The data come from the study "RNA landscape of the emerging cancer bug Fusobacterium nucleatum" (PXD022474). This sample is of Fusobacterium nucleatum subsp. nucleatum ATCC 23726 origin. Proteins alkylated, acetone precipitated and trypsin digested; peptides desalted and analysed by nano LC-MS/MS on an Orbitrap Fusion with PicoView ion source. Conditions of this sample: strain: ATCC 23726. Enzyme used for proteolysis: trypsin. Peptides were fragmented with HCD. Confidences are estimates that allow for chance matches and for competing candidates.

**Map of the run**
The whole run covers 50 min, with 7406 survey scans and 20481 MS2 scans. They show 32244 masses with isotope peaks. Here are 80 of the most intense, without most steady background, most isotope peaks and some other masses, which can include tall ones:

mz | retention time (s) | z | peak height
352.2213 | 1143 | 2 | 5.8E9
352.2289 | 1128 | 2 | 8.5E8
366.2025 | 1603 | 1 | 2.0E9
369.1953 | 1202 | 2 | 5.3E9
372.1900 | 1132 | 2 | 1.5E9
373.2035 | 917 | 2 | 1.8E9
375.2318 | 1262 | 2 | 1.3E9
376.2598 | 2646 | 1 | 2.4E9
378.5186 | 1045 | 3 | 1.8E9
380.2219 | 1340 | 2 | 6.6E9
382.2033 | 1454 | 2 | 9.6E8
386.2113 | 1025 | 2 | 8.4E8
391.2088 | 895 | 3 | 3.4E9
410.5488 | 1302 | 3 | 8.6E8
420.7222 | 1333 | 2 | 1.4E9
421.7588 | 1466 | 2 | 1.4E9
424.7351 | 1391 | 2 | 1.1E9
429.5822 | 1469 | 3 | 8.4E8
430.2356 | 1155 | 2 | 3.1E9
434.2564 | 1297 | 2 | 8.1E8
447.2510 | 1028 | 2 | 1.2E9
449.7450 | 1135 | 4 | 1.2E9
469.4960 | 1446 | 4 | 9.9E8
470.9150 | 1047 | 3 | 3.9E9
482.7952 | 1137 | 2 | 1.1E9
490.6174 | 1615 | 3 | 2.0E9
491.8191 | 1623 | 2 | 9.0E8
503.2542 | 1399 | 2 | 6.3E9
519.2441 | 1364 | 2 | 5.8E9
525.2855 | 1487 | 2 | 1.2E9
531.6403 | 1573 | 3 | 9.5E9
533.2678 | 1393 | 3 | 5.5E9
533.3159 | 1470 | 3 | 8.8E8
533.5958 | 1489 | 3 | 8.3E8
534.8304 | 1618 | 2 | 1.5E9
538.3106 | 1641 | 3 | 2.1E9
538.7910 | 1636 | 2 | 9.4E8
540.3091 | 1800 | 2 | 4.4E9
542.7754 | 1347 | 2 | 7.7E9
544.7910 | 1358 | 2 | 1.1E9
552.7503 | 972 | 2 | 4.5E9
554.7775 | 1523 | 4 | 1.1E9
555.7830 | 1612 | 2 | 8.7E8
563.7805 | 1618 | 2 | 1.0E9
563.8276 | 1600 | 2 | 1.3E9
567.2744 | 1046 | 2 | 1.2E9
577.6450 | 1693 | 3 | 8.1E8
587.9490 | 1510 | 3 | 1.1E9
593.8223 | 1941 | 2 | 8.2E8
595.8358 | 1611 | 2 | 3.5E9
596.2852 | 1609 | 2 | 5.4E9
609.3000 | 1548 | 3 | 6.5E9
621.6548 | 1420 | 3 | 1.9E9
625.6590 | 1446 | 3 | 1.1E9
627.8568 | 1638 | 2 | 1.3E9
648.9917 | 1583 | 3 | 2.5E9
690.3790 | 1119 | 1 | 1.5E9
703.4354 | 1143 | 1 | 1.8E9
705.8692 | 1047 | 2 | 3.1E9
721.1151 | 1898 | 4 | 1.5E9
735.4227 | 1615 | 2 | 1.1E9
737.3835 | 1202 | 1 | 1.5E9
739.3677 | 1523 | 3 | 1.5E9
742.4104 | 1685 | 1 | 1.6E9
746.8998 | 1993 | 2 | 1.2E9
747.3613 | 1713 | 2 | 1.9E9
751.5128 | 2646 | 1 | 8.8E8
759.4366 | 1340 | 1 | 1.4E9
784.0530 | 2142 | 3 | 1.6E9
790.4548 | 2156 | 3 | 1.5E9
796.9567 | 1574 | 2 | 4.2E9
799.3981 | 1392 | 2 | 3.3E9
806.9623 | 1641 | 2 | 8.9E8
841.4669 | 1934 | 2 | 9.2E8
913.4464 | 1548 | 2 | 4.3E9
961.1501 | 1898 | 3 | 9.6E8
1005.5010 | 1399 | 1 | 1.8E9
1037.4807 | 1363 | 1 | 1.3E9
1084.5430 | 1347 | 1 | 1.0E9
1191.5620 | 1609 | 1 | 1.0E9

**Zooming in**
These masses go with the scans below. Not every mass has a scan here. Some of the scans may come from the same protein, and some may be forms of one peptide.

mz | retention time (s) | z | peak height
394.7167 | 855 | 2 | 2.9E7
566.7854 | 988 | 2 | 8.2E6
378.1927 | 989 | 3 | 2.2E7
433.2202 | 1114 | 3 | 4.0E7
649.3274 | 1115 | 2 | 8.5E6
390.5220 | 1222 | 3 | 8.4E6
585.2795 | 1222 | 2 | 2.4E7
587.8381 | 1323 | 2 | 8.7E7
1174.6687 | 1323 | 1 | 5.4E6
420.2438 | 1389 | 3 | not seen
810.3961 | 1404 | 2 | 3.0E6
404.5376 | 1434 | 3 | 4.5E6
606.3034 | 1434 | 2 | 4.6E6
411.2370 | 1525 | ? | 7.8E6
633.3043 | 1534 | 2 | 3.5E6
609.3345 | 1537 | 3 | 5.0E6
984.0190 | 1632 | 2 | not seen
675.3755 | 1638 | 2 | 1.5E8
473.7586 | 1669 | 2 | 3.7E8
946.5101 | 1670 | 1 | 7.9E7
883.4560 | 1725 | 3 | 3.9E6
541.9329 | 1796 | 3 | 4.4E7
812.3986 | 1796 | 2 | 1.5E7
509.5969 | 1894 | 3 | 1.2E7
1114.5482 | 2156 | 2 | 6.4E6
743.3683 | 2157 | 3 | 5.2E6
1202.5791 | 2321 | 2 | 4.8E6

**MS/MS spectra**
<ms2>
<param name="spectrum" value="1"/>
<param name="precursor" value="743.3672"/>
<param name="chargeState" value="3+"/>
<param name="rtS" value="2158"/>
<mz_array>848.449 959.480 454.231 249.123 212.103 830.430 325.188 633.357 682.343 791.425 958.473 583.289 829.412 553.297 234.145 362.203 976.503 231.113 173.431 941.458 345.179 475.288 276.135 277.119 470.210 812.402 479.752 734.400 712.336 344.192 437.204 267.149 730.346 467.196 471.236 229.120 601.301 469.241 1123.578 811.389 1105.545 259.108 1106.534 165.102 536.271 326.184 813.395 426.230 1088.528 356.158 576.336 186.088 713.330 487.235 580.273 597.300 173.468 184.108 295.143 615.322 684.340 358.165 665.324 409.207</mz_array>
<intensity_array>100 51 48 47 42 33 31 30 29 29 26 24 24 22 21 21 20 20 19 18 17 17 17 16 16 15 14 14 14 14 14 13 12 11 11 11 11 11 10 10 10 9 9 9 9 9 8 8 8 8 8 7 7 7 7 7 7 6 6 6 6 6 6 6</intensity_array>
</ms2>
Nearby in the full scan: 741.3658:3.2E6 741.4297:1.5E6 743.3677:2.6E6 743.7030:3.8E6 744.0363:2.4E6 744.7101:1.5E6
Fragment annotation:
- int(PN-CO), 184.11
- int(QG), 186.09
- int(PN), 212.10
- int(EV), 229.12
- y(2), 234.15
- a(2), 249.12
- b(2)-H2O, 259.11
- int(FF-CO), 267.15
- int(FQ), 276.14
- b(2), 277.12
- int(FF), 295.14
- int(PNL), 325.19
- y(3)-H2O, 344.19
- y(3)-NH3, 345.18
- b(3)-H2O, 356.16
- y(3), 362.20
- int(PNLE), 454.23
- b(4)-H2O, 470.21
- y(4), 475.29
- y(10)-H2O++, 479.75
- int(PNLEV), 553.30
- y(5), 576.34
- b(5)-H2O, 583.29
- b(5), 601.30
- y(6), 633.36
- int(PNLEVE), 682.34
- b(6)-H2O, 712.34
- b(6), 730.35
- y(7), 734.40
- y(8), 791.43
- b(7)-H2O, 811.39
- b(7), 829.41
- y(9)-H2O, 830.43
- y(9), 848.45
- y(10)-NH3, 959.48
- y(10), 976.50
- y(11), 1123.58
Proposed sequence: EFPNLEVEFFQGGTGTLQSK
Probability correct: 99%
Source protein: ABC transporter, solute-binding protein (HMPREF0397_0121, D5RA86)

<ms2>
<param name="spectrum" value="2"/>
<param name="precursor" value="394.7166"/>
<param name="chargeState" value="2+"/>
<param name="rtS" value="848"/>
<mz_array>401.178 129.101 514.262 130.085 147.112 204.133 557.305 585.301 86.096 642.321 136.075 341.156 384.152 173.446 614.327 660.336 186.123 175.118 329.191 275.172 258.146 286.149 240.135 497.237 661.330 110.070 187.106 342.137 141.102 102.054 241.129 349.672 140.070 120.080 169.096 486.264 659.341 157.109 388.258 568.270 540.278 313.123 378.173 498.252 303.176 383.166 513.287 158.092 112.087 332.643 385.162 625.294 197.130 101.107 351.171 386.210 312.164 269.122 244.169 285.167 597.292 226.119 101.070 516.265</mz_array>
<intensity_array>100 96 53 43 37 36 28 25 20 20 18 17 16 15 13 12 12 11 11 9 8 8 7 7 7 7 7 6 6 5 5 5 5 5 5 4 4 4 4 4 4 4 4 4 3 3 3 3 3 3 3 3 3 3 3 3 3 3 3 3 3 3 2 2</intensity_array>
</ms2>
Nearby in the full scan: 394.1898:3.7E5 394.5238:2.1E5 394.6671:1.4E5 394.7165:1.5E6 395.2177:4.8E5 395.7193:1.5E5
Fragment annotation:
- imm L/I, 86.10
- imm K, 101.11
- imm E, 102.05
- imm R-NH3, 112.09
- y(1)-H2O, 129.10
- y(1)-NH3, 130.09
- y(1), 147.11
- y(2)-H2O, 186.12
- y(2)-NH3, 187.11
- y(2), 204.13
- y(3)-NH3, 258.15
- b(2)-NH3, 269.12
- y(3), 275.17
- b(2), 286.15
- b(3)-H2O, 383.17
- b(3)-NH3, 384.15
- prec-NH3++, 386.21
- y(4), 388.26
- b(3), 401.18
- y(5)-NH3, 486.26
- b(4)-NH3, 497.24
- b(4), 514.26
- a(5), 557.31
- b(5)-NH3, 568.27
- b(5), 585.30
- y(6)-H2O, 614.33
- b(6)-NH3, 625.29
- b(6), 642.32
Proposed sequence: REDLAGK
Probability correct: 99%
Source protein: ABC transporter, solute-binding protein (HMPREF0397_0121, D5RA86)

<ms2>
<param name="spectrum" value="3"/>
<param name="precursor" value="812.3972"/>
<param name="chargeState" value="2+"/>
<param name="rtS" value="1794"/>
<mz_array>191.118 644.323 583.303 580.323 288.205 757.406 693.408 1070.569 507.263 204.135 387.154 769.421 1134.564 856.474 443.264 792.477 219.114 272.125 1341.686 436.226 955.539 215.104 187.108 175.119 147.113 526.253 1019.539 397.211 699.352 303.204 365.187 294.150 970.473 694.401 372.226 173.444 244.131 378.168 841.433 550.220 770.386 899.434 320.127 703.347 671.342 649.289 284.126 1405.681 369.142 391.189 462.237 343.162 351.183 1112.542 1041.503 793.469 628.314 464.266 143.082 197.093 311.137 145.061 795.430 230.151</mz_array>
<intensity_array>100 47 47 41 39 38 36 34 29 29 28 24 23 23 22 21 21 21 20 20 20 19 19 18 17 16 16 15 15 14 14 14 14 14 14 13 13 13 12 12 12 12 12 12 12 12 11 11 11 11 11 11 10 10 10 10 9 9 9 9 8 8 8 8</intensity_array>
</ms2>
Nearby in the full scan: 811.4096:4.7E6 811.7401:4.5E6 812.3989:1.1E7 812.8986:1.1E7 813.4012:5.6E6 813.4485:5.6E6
Fragment annotation:
- y(1), 147.11
- a(2), 191.12
- b(2), 219.11
- y(2)-CH4SO, 230.15
- int(DGV), 272.13
- y(2), 294.15
- int(FDG), 320.13
- y(3), 365.19
- y(4)-CH4SO, 372.23
- int(VDY), 378.17
- int(DGVD), 387.15
- y(4), 436.23
- y(5)-CH4SO, 443.26
- y(5), 507.26
- y(6)-CH4SO, 580.32
- y(6), 644.32
- y(13)-CH4SO++, 671.34
- y(7)-CH4SO, 693.41
- y(13)++, 703.35
- y(7), 757.41
- y(8)-CH4SO, 792.48
- y(8), 856.47
- y(9)-CH4SO, 955.54
- y(9), 1019.54
- y(10)-CH4SO, 1070.57
- y(10), 1134.56
- y(13)-CH4SO, 1341.69
- y(13), 1405.68
Proposed sequence: AFDGVDYVIHAAAM[Oxidation]K
Probability correct: 99%
Source protein: UDP-N-acetylglucosamine 4,6-dehydratase (pseB, D5RFG3) (or a close relative)

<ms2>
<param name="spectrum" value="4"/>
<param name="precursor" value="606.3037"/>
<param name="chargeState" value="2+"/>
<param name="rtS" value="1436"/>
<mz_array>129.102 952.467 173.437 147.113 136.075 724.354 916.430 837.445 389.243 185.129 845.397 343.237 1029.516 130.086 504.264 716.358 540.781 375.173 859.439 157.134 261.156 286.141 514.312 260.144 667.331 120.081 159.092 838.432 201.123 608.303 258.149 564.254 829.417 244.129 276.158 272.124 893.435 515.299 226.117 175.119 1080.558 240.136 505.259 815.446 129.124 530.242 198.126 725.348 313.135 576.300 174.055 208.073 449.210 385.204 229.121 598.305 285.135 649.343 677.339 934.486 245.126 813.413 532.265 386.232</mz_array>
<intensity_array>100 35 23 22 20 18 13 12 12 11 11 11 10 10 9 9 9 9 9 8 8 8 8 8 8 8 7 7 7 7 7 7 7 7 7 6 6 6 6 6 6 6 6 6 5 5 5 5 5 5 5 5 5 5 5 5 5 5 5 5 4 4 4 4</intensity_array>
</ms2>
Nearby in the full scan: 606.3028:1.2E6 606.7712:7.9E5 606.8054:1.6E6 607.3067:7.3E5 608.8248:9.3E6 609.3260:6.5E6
Fragment annotation:
- y(1)-H2O, 129.10
- y(1)-NH3, 130.09
- imm Y, 136.08
- y(1), 147.11
- y(2)-H2O, 258.15
- b(2), 260.14
- y(2), 276.16
- int(DLG), 286.14
- b(3), 375.17
- y(3), 389.24
- y(4), 504.26
- y(9)-NH3++, 532.27
- y(9)++, 540.78
- y(5), 667.33
- y(6), 724.35
- y(7), 837.45
- y(8), 952.47
- y(9), 1080.56
Proposed sequence: MKDLGYDLEK
Probability correct: 99%
Source protein: DNA-directed RNA polymerase subunit alpha (rpoA, Q8RE44)

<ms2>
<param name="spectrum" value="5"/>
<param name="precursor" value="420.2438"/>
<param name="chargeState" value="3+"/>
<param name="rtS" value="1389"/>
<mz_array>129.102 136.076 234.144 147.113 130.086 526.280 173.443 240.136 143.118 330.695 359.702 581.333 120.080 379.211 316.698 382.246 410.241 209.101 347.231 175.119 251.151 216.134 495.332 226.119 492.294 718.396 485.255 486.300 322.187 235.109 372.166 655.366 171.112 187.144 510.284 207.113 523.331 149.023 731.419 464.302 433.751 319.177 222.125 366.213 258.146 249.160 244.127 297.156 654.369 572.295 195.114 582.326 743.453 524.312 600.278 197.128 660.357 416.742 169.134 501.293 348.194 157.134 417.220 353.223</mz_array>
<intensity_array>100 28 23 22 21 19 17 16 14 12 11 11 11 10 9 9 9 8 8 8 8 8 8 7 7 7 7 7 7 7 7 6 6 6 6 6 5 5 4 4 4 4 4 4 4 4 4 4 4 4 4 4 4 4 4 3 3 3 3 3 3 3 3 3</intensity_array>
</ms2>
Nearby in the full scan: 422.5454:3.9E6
Fragment annotation:
- y(1)-H2O, 129.10
- y(1)-NH3, 130.09
- imm Y, 136.08
- y(1), 147.11
- y(2)-H2O, 216.13
- y(2), 234.14
- b(2)-H2O, 240.14
- b(2), 258.15
- b(3)-H2O, 297.16
- int(LHA), 322.19
- b(6)-H2O++, 330.70
- y(3), 347.23
- int(AYL), 348.19
- y(6)++, 359.70
- b(7)-H2O++, 366.21
- int(HAY), 372.17
- b(4)-H2O, 410.24
- int(LHAY), 485.26
- y(9)-H2O++, 492.29
- y(9)++, 501.29
- y(4), 510.28
- b(5)-H2O, 523.33
- b(5)-NH3, 524.31
- y(5), 581.33
- y(6), 718.40
- b(7)-H2O, 731.42
Proposed sequence: EKGILHAYLSK
Probability correct: 99%
Source protein: ABC transporter, solute-binding protein (HMPREF0397_0121, D5RA86)

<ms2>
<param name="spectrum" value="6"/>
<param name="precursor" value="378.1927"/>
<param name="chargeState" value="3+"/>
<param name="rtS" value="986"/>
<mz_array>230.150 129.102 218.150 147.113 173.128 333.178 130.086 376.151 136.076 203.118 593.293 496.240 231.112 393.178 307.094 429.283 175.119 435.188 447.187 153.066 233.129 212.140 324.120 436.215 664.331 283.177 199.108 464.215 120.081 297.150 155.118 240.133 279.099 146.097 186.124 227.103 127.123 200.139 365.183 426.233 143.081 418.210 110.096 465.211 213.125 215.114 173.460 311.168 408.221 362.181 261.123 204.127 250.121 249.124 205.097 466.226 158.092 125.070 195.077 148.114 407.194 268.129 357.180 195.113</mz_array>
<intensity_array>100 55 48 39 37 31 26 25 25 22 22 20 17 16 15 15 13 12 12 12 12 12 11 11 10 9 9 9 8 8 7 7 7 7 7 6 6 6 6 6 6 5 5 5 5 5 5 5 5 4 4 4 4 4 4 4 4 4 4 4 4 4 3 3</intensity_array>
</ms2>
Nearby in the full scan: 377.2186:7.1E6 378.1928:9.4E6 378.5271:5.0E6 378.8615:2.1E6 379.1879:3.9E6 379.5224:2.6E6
Fragment annotation:
- y(1)-H2O, 129.10
- y(1)-NH3, 130.09
- imm Y, 136.08
- y(1), 147.11
- b(2)-NH3, 195.08
- y(2)-H2O, 200.14
- y(2), 218.15
- y(5)++, 297.15
- b(3)-NH3, 324.12
- y(3), 333.18
- int(PYD), 376.15
- int(PEKA), 426.23
- int(APYD), 447.19
- y(4), 496.24
- y(5), 593.29
- y(6), 664.33
Proposed sequence: NPEKAPYDAK
Probability correct: 99%
Source protein: ABC transporter, solute-binding protein (HMPREF0397_0121, D5RA86)

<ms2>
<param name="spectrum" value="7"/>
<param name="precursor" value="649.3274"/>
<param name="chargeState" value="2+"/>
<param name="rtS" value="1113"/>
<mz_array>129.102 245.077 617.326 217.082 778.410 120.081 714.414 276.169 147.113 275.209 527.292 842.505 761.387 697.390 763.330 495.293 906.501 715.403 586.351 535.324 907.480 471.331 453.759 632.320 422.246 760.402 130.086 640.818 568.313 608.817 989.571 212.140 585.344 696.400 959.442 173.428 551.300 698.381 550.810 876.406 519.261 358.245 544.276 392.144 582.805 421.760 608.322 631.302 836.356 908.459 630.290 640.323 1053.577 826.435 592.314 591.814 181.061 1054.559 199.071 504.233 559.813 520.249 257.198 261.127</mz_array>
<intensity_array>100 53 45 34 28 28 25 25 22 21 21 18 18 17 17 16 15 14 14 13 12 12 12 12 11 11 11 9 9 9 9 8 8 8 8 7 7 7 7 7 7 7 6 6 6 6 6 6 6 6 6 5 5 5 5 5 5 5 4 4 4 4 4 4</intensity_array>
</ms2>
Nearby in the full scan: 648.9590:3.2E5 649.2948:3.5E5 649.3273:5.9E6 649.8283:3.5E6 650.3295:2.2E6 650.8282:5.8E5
Fragment annotation:
- imm F, 120.08
- y(1)-H2O, 129.10
- y(1)-NH3, 130.09
- y(1), 147.11
- a(2), 217.08
- b(2), 245.08
- y(2)-H2O, 257.20
- int(LM[Oxidation]), 261.13
- y(2), 275.21
- int(FK), 276.17
- y(3)-CH4SO, 358.25
- b(3), 392.14
- y(7)-CH4SO++, 421.76
- y(3), 422.25
- y(7)++, 453.76
- y(4)-CH4SO, 471.33
- y(8)-CH4SO++, 495.29
- b(4), 520.25
- y(8)++, 527.29
- y(4), 535.32
- y(9)-CH4SO++, 559.81
- y(9)-H2O++, 582.81
- y(9)++, 591.81
- y(9)++ isotope, 592.31
- prec-CH4SO++, 617.33
- b(5)-H2O, 630.29
- prec-H2O++, 640.32
- prec-NH3++, 640.82
- y(6)-CH4SO, 714.41
- y(6)-H2O, 760.40
- y(6)-NH3, 761.39
- b(6), 763.33
- y(6), 778.41
- y(7)-CH4SO, 842.51
- b(7), 876.41
- y(7), 906.50
- b(8)-CH4SO, 959.44
- y(8), 1053.58
Proposed sequence: DEFKQDLM[Oxidation]KK
Probability correct: 99%
Source protein: UDP-N-acetylglucosamine 4,6-dehydratase (pseB, D5RFG3)

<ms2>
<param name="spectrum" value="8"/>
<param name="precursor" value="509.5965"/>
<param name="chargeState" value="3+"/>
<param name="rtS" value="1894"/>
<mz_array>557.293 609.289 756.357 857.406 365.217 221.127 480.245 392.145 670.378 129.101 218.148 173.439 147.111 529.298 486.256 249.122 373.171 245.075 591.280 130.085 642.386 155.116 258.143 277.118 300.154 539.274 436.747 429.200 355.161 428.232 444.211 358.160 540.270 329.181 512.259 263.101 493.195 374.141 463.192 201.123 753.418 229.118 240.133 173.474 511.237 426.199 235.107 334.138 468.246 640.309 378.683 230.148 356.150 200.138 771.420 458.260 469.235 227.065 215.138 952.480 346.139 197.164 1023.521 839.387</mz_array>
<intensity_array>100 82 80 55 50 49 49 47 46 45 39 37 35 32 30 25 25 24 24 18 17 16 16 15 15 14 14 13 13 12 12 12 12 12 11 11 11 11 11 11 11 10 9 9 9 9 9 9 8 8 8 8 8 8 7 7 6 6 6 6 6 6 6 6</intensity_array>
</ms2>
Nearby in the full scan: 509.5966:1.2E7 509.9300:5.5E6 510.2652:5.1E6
Fragment annotation:
- y(1)-H2O, 129.10
- y(1)-NH3, 130.09
- y(1), 147.11
- y(2)-H2O, 200.14
- y(2)-NH3, 201.12
- int(LT), 215.14
- y(2), 218.15
- int(TF-CO), 221.13
- int(ED-H2O), 227.07
- int(DL), 229.12
- a(2), 230.15
- int(DF-CO), 235.11
- b(2)-H2O, 240.13
- int(ED), 245.08
- int(TF), 249.12
- b(2), 258.14
- int(DF), 263.10
- int(FE), 277.12
- int(DLA), 300.15
- int(DFA), 334.14
- b(3)-H2O, 355.16
- b(3)-NH3, 356.15
- int(EDL), 358.16
- y(3), 365.22
- b(3), 373.17
- y(6)++, 378.68
- int(FED), 392.15
- y(7)++, 429.20
- a(4), 458.26
- b(4)-H2O, 468.25
- b(4)-NH3, 469.24
- y(4), 480.25
- b(4), 486.26
- int(TFED), 493.20
- y(9)-H2O++, 512.26
- a(5), 529.30
- b(5)-H2O, 539.27
- b(5)-NH3, 540.27
- b(5), 557.29
- y(5)-H2O, 591.28
- y(5), 609.29
- a(6), 642.39
- b(6), 670.38
- b(7)-H2O, 753.42
- y(6), 756.36
- b(7), 771.42
- y(7)-H2O, 839.39
- y(7), 857.41
- y(8)-H2O, 952.48
- y(9)-H2O, 1023.52
Proposed sequence: KEDLALTFEDFAK
Probability correct: 99%
Source protein: ABC transporter, solute-binding protein (HMPREF0397_0121, D5RA86)

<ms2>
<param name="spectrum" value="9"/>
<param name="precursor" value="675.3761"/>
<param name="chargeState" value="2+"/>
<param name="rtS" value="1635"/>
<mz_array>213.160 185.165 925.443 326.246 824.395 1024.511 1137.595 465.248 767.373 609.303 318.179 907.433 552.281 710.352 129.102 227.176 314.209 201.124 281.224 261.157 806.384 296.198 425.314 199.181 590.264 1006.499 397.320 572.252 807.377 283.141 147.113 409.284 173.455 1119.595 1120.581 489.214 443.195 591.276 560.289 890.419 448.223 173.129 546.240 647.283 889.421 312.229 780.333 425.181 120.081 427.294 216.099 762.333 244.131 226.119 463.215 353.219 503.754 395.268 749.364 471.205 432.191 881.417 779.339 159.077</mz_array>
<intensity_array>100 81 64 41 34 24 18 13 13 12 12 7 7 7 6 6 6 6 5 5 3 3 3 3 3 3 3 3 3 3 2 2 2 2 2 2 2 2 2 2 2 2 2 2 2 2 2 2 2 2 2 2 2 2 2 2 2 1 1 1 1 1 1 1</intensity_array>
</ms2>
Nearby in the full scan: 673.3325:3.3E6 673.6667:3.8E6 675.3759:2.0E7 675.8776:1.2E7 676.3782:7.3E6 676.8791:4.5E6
Fragment annotation:
- imm F, 120.08
- y(1)-H2O, 129.10
- y(1), 147.11
- int(TG), 159.08
- int(VT-CO), 173.13
- a(2), 185.17
- int(IL-CO), 199.18
- int(VT), 201.12
- b(2), 213.16
- int(TGG), 216.10
- int(IL), 227.18
- y(2)-NH3, 244.13
- y(2), 261.16
- int(LVT-H2O), 296.20
- int(LVT), 314.21
- y(3), 318.18
- b(3), 326.25
- a(4), 397.32
- b(4), 425.31
- int(ILVT), 427.29
- y(4)-NH3, 448.22
- y(4), 465.25
- y(11)-H2O++, 503.75
- y(5), 552.28
- y(6), 609.30
- y(7), 710.35
- y(8)-H2O, 749.36
- y(8), 767.37
- y(9)-H2O, 806.38
- y(9), 824.40
- y(10)-H2O, 907.43
- y(10), 925.44
- y(11)-H2O, 1006.50
- y(11), 1024.51
- y(12)-H2O, 1119.60
- y(12), 1137.60
Proposed sequence: VILVTGGTGSFGNK
Probability correct: 99%
Source protein: UDP-N-acetylglucosamine 4,6-dehydratase (pseB, D5RFG3)

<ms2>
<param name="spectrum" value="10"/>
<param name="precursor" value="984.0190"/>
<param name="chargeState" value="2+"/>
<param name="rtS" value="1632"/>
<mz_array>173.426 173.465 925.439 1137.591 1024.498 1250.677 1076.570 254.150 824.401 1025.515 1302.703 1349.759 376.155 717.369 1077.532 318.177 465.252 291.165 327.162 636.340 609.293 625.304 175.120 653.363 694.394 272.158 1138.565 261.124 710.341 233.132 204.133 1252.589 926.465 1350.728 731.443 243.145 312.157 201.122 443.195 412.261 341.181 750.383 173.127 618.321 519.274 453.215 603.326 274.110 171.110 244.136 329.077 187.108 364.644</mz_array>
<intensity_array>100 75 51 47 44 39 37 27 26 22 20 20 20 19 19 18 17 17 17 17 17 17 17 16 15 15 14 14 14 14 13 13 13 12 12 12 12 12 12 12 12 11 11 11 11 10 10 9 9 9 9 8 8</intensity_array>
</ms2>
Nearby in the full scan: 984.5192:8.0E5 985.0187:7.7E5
Against scan 9, the neutral mass is about 617.29 Da heavier. The peaks in common include that scan's y(3), y(4), y(6), y(7), y(9), y(10), y(11) and y(12).
Fragment annotation:
- a(2), 233.13
- y(2)-H2O, 243.15
- b(2), 261.12
- b(3)-CH4SO, 312.16
- y(3), 318.18
- b(3), 376.16
- y(4), 465.25
- y(6), 609.29
- b(6)-CH4SO, 653.36
- y(7), 710.34
- b(6), 717.37
- y(9), 824.40
- y(10), 925.44
- y(11), 1024.50
- y(12), 1137.59
- y(13), 1250.68
- y(14), 1349.76
Proposed sequence: M[Oxidation]LDNKVILVTGGTGSFGNK
Probability correct: 99%
Source protein: UDP-N-acetylglucosamine 4,6-dehydratase (pseB, D5RFG3)

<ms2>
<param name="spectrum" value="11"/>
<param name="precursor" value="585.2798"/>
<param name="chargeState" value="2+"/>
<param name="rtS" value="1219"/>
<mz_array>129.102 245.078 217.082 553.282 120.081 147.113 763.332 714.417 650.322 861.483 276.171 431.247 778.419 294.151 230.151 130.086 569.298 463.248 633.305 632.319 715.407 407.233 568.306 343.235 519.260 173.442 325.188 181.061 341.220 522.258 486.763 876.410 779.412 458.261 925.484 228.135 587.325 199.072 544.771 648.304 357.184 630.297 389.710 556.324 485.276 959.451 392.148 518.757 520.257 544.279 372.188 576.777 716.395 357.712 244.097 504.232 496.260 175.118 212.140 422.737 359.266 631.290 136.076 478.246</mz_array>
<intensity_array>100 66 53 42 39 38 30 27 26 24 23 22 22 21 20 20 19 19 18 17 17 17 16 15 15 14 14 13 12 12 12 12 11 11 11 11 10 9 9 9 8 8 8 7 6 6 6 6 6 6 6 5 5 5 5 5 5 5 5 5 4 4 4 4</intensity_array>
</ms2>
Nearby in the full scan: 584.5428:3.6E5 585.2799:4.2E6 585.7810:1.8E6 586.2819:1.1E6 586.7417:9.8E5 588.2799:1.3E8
Compared with scan 7, this peptide measures about 128.10 Da lighter. Recurring here: scan 7's b(2), b(3), b(6), b(7) and y(1). Shifted by that mass, divided by the ion's charge: that scan's y(3) to 294.15 (y(2) here), y(4) to 407.23 (y(3) here), y(6) to 650.32 (y(5) here), y(7) to 778.42 (y(6) here), y(7)++ to 389.71 (y(6)++ here).
Fragment annotation:
- imm F, 120.08
- y(1)-H2O, 129.10
- y(1)-NH3, 130.09
- y(1), 147.11
- a(2), 217.08
- y(2)-CH4SO, 230.15
- b(2), 245.08
- int(FK), 276.17
- y(2), 294.15
- y(3)-CH4SO, 343.24
- y(6)-CH4SO++, 357.71
- int(KQD), 372.19
- y(6)++, 389.71
- b(3), 392.15
- y(3), 407.23
- y(7)-CH4SO++, 431.25
- y(4)-CH4SO, 458.26
- y(7)++, 463.25
- int(KQDL), 485.28
- y(8)-H2O++, 518.76
- y(8)-NH3++, 519.26
- y(4), 522.26
- prec-CH4SO++, 553.28
- prec-NH3++, 576.78
- b(5)-H2O, 630.30
- y(5)-H2O, 632.32
- y(5)-NH3, 633.31
- b(5), 648.30
- y(5), 650.32
- y(6)-CH4SO, 714.42
- b(6), 763.33
- y(6), 778.42
- y(7)-CH4SO, 861.48
- b(7), 876.41
- y(7), 925.48
- b(8)-CH4SO, 959.45
Proposed sequence: DEFKQDLM[Oxidation]K
Probability correct: 99%
Source protein: UDP-N-acetylglucosamine 4,6-dehydratase (pseB, D5RFG3)

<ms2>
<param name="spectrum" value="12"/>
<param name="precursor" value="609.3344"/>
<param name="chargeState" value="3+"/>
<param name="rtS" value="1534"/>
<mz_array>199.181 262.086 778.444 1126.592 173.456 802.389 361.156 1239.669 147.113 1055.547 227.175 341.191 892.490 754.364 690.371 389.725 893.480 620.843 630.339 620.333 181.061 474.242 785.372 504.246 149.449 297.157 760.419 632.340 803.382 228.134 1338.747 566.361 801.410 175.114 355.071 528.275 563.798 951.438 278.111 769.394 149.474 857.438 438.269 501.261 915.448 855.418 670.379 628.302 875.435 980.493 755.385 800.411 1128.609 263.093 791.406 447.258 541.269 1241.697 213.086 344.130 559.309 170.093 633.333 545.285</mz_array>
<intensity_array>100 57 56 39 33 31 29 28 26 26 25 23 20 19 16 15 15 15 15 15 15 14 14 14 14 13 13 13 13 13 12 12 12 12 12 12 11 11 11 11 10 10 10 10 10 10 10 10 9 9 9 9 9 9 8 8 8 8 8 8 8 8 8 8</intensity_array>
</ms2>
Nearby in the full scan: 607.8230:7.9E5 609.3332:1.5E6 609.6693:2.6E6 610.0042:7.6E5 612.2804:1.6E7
Fragment annotation:
- y(1), 147.11
- a(2), 199.18
- b(2), 227.18
- int(NM[Oxidation]V), 361.16
- y(6)++, 389.73
- y(3), 438.27
- int(VLAY), 447.26
- int(PDKY), 504.25
- y(8)++, 528.28
- y(9)++, 563.80
- y(4), 566.36
- y(10)++, 620.33
- int(PDKYK), 632.34
- y(6), 778.44
- y(13)-H2O++, 791.41
- y(13)++, 800.41
- y(7), 892.49
- y(8), 1055.55
- y(9), 1126.59
- y(10), 1239.67
- y(11), 1338.75
Proposed sequence: LLNM[Oxidation]VLAYNPDKYKK
Probability correct: 99%
Source protein: ABC transporter, solute-binding protein (HMPREF0397_0121, D5RA86)

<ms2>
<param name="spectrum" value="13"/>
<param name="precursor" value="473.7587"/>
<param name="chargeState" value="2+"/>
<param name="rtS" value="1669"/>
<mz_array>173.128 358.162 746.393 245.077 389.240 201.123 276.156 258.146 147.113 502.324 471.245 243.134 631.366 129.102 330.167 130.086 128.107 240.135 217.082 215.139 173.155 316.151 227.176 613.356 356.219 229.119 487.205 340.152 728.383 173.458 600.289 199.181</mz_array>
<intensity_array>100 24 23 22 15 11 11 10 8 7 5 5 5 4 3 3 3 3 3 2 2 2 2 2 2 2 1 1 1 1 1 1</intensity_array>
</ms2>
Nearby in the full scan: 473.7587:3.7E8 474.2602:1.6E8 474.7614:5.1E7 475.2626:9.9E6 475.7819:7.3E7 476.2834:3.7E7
Fragment annotation:
- y(1)-H2O, 129.10
- y(1)-NH3, 130.09
- y(1), 147.11
- a(2), 173.13
- int(IL-CO), 199.18
- b(2), 201.12
- int(EI-CO), 215.14
- int(DE-CO), 217.08
- int(IL), 227.18
- int(LD), 229.12
- int(EI), 243.13
- int(DE), 245.08
- y(2)-H2O, 258.15
- y(2), 276.16
- b(3), 316.15
- int(LDE-H2O), 340.15
- int(EIL), 356.22
- int(LDE), 358.16
- y(3), 389.24
- int(LDEI), 471.25
- y(4), 502.32
- y(5)-H2O, 613.36
- y(5), 631.37
- y(6)-H2O, 728.38
- y(6), 746.39
Proposed sequence: SLDEILEK
Probability correct: 99%
Source protein: DNA-directed RNA polymerase subunit alpha (rpoA, Q8RE44)

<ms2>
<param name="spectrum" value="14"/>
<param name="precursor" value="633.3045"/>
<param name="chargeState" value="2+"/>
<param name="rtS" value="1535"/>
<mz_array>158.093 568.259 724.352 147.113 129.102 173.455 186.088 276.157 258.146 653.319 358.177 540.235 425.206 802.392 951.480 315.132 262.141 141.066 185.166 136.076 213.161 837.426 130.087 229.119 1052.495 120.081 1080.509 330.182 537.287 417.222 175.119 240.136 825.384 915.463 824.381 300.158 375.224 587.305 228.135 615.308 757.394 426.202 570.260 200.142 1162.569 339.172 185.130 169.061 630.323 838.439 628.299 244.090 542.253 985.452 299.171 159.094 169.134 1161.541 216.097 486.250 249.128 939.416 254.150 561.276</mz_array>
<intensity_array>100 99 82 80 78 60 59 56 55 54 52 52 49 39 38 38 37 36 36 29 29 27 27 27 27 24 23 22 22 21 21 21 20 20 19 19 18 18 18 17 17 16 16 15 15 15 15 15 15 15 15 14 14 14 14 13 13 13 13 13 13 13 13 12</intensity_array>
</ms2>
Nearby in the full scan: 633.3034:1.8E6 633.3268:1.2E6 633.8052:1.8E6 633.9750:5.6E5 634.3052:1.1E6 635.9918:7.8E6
Fragment annotation:
- y(1)-H2O, 129.10
- y(1)-NH3, 130.09
- imm Y, 136.08
- y(1), 147.11
- a(2), 158.09
- b(2)-NH3, 169.06
- b(2), 186.09
- y(2), 262.14
- int(NLA), 299.17
- int(ALD), 300.16
- b(3), 315.13
- y(3), 425.21
- y(4), 540.24
- b(5), 542.25
- y(5), 653.32
- y(6), 724.35
- b(8)-NH3, 824.38
- y(7), 837.43
- y(8), 951.48
- y(9), 1080.51
Proposed sequence: NAENLALDYDK
Probability correct: 99%
Source protein: ABC transporter, solute-binding protein (HMPREF0397_0121, D5RA86)

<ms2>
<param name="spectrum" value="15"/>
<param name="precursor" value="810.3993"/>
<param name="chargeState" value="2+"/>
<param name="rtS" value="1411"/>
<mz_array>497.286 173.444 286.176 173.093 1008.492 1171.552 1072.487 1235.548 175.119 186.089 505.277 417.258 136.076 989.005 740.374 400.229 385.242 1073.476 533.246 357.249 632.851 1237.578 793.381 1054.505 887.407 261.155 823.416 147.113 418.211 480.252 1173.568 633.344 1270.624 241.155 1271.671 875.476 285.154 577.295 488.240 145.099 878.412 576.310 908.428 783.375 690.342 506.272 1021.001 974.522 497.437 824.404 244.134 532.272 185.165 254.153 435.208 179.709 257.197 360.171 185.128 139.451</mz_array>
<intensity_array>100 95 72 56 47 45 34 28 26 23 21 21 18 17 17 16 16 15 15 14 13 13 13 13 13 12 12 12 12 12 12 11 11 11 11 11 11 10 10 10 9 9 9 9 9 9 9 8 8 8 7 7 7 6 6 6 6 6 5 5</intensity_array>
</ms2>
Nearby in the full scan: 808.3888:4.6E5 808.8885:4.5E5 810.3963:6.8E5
Fragment annotation:
- imm Y, 136.08
- a(2), 145.10
- b(2), 173.09
- y(1), 175.12
- b(3), 286.18
- a(4), 357.25
- b(4), 385.24
- y(4), 400.23
- y(5)-NH3, 480.25
- y(5), 497.29
- y(7), 740.37
- y(8), 887.41
- y(10)-CH4SO, 1008.49
- y(10), 1072.49
- y(11)-CH4SO, 1171.55
- y(11), 1235.55
- y(12)-CH4SO, 1270.62
Proposed sequence: TALVYGQM[Oxidation]NEPPGAR
Probability correct: 99%
Source protein: ATP synthase subunit beta (atpD, Q8RGE2)

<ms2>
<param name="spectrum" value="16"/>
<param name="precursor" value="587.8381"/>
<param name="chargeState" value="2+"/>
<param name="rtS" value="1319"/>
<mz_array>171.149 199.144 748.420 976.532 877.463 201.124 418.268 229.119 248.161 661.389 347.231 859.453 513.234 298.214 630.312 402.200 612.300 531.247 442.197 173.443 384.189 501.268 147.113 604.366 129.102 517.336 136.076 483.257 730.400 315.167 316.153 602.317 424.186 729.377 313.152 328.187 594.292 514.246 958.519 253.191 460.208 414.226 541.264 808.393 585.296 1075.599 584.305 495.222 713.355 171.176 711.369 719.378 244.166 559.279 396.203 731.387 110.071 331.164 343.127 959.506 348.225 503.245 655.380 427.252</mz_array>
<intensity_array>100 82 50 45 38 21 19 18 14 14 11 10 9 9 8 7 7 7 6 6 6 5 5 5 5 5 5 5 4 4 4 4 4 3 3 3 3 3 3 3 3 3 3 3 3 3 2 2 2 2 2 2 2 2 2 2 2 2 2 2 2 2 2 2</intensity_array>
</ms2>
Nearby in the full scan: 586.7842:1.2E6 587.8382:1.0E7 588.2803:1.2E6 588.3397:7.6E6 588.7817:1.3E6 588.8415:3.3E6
Fragment annotation:
- y(1)-H2O, 129.10
- y(1), 147.11
- a(2), 171.15
- b(2), 199.14
- int(VT), 201.12
- int(VE), 229.12
- y(2), 248.16
- b(3), 298.21
- int(GSVA), 315.17
- int(VES), 316.15
- int(VVE), 328.19
- int(SGSV), 331.16
- y(3), 347.23
- y(4), 418.27
- b(4), 427.25
- y(5), 517.34
- y(6), 604.37
- y(7), 661.39
- y(8), 748.42
- y(9)-H2O, 859.45
- y(9), 877.46
- y(10)-H2O, 958.52
- y(10)-NH3, 959.51
- y(10), 976.53
- y(11), 1075.60
Proposed sequence: VVVESGSVAVTK
Probability correct: 99%
Source protein: ABC transporter, solute-binding protein (HMPREF0397_0121, D5RA86)

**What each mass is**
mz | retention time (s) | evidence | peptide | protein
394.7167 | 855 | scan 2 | REDLAGK | ABC transporter, solute-binding protein (D5RA86)
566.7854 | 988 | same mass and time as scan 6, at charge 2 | NPEKAPYDAK | ABC transporter, solute-binding protein (D5RA86)
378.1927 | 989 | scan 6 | NPEKAPYDAK | ABC transporter, solute-binding protein (D5RA86)
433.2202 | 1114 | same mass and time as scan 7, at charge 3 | DEFKQDLM[Oxidation]KK | pseB
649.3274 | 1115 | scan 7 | DEFKQDLM[Oxidation]KK | pseB
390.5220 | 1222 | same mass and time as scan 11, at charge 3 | DEFKQDLM[Oxidation]K | pseB
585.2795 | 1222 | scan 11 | DEFKQDLM[Oxidation]K | pseB
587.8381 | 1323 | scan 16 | VVVESGSVAVTK | ABC transporter, solute-binding protein (D5RA86)
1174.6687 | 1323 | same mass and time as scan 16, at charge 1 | VVVESGSVAVTK | ABC transporter, solute-binding protein (D5RA86)
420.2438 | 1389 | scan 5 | EKGILHAYLSK | ABC transporter, solute-binding protein (D5RA86)
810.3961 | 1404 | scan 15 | TALVYGQM[Oxidation]NEPPGAR | atpD
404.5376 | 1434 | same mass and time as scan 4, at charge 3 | MKDLGYDLEK | rpoA
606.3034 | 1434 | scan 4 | MKDLGYDLEK | rpoA
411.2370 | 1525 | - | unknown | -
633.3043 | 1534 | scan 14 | NAENLALDYDK | ABC transporter, solute-binding protein (D5RA86)
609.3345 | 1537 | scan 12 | LLNM[Oxidation]VLAYNPDKYKK | ABC transporter, solute-binding protein (D5RA86)
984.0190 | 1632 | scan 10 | M[Oxidation]LDNKVILVTGGTGSFGNK | pseB
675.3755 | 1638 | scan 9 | VILVTGGTGSFGNK | pseB
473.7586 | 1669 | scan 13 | SLDEILEK | rpoA
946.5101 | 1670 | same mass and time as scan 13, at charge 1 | SLDEILEK | rpoA
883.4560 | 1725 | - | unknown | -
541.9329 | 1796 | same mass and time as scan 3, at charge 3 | AFDGVDYVIHAAAM[Oxidation]K | pseB (or a close relative)
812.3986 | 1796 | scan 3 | AFDGVDYVIHAAAM[Oxidation]K | pseB (or a close relative)
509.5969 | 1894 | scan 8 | KEDLALTFEDFAK | ABC transporter, solute-binding protein (D5RA86)
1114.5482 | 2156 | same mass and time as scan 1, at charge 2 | EFPNLEVEFFQGGTGTLQSK | ABC transporter, solute-binding protein (D5RA86)
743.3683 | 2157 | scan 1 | EFPNLEVEFFQGGTGTLQSK | ABC transporter, solute-binding protein (D5RA86)
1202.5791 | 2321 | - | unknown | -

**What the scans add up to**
- Scans 1, 2, 5, 6, 8, 12, 14 and 16: 8 peptides of ABC transporter, solute-binding protein (HMPREF0397_0121, D5RA86). These scans cover residues 64-83, 111-132, 141-174, 210-221 and 307-316 of its 352 residues.
- Scans 3, 7, 9, 10 and 11: 5 peptides of UDP-N-acetylglucosamine 4,6-dehydratase (pseB, D5RFG3). These scans cover residues 1-19, 39-48 and 78-92 of its 336 residues. 1 of the peptides could also come from a close relative.
- Scans 4 and 13: 2 peptides of DNA-directed RNA polymerase subunit alpha (rpoA, Q8RE44). These scans cover residues 304-321 of its 326 residues.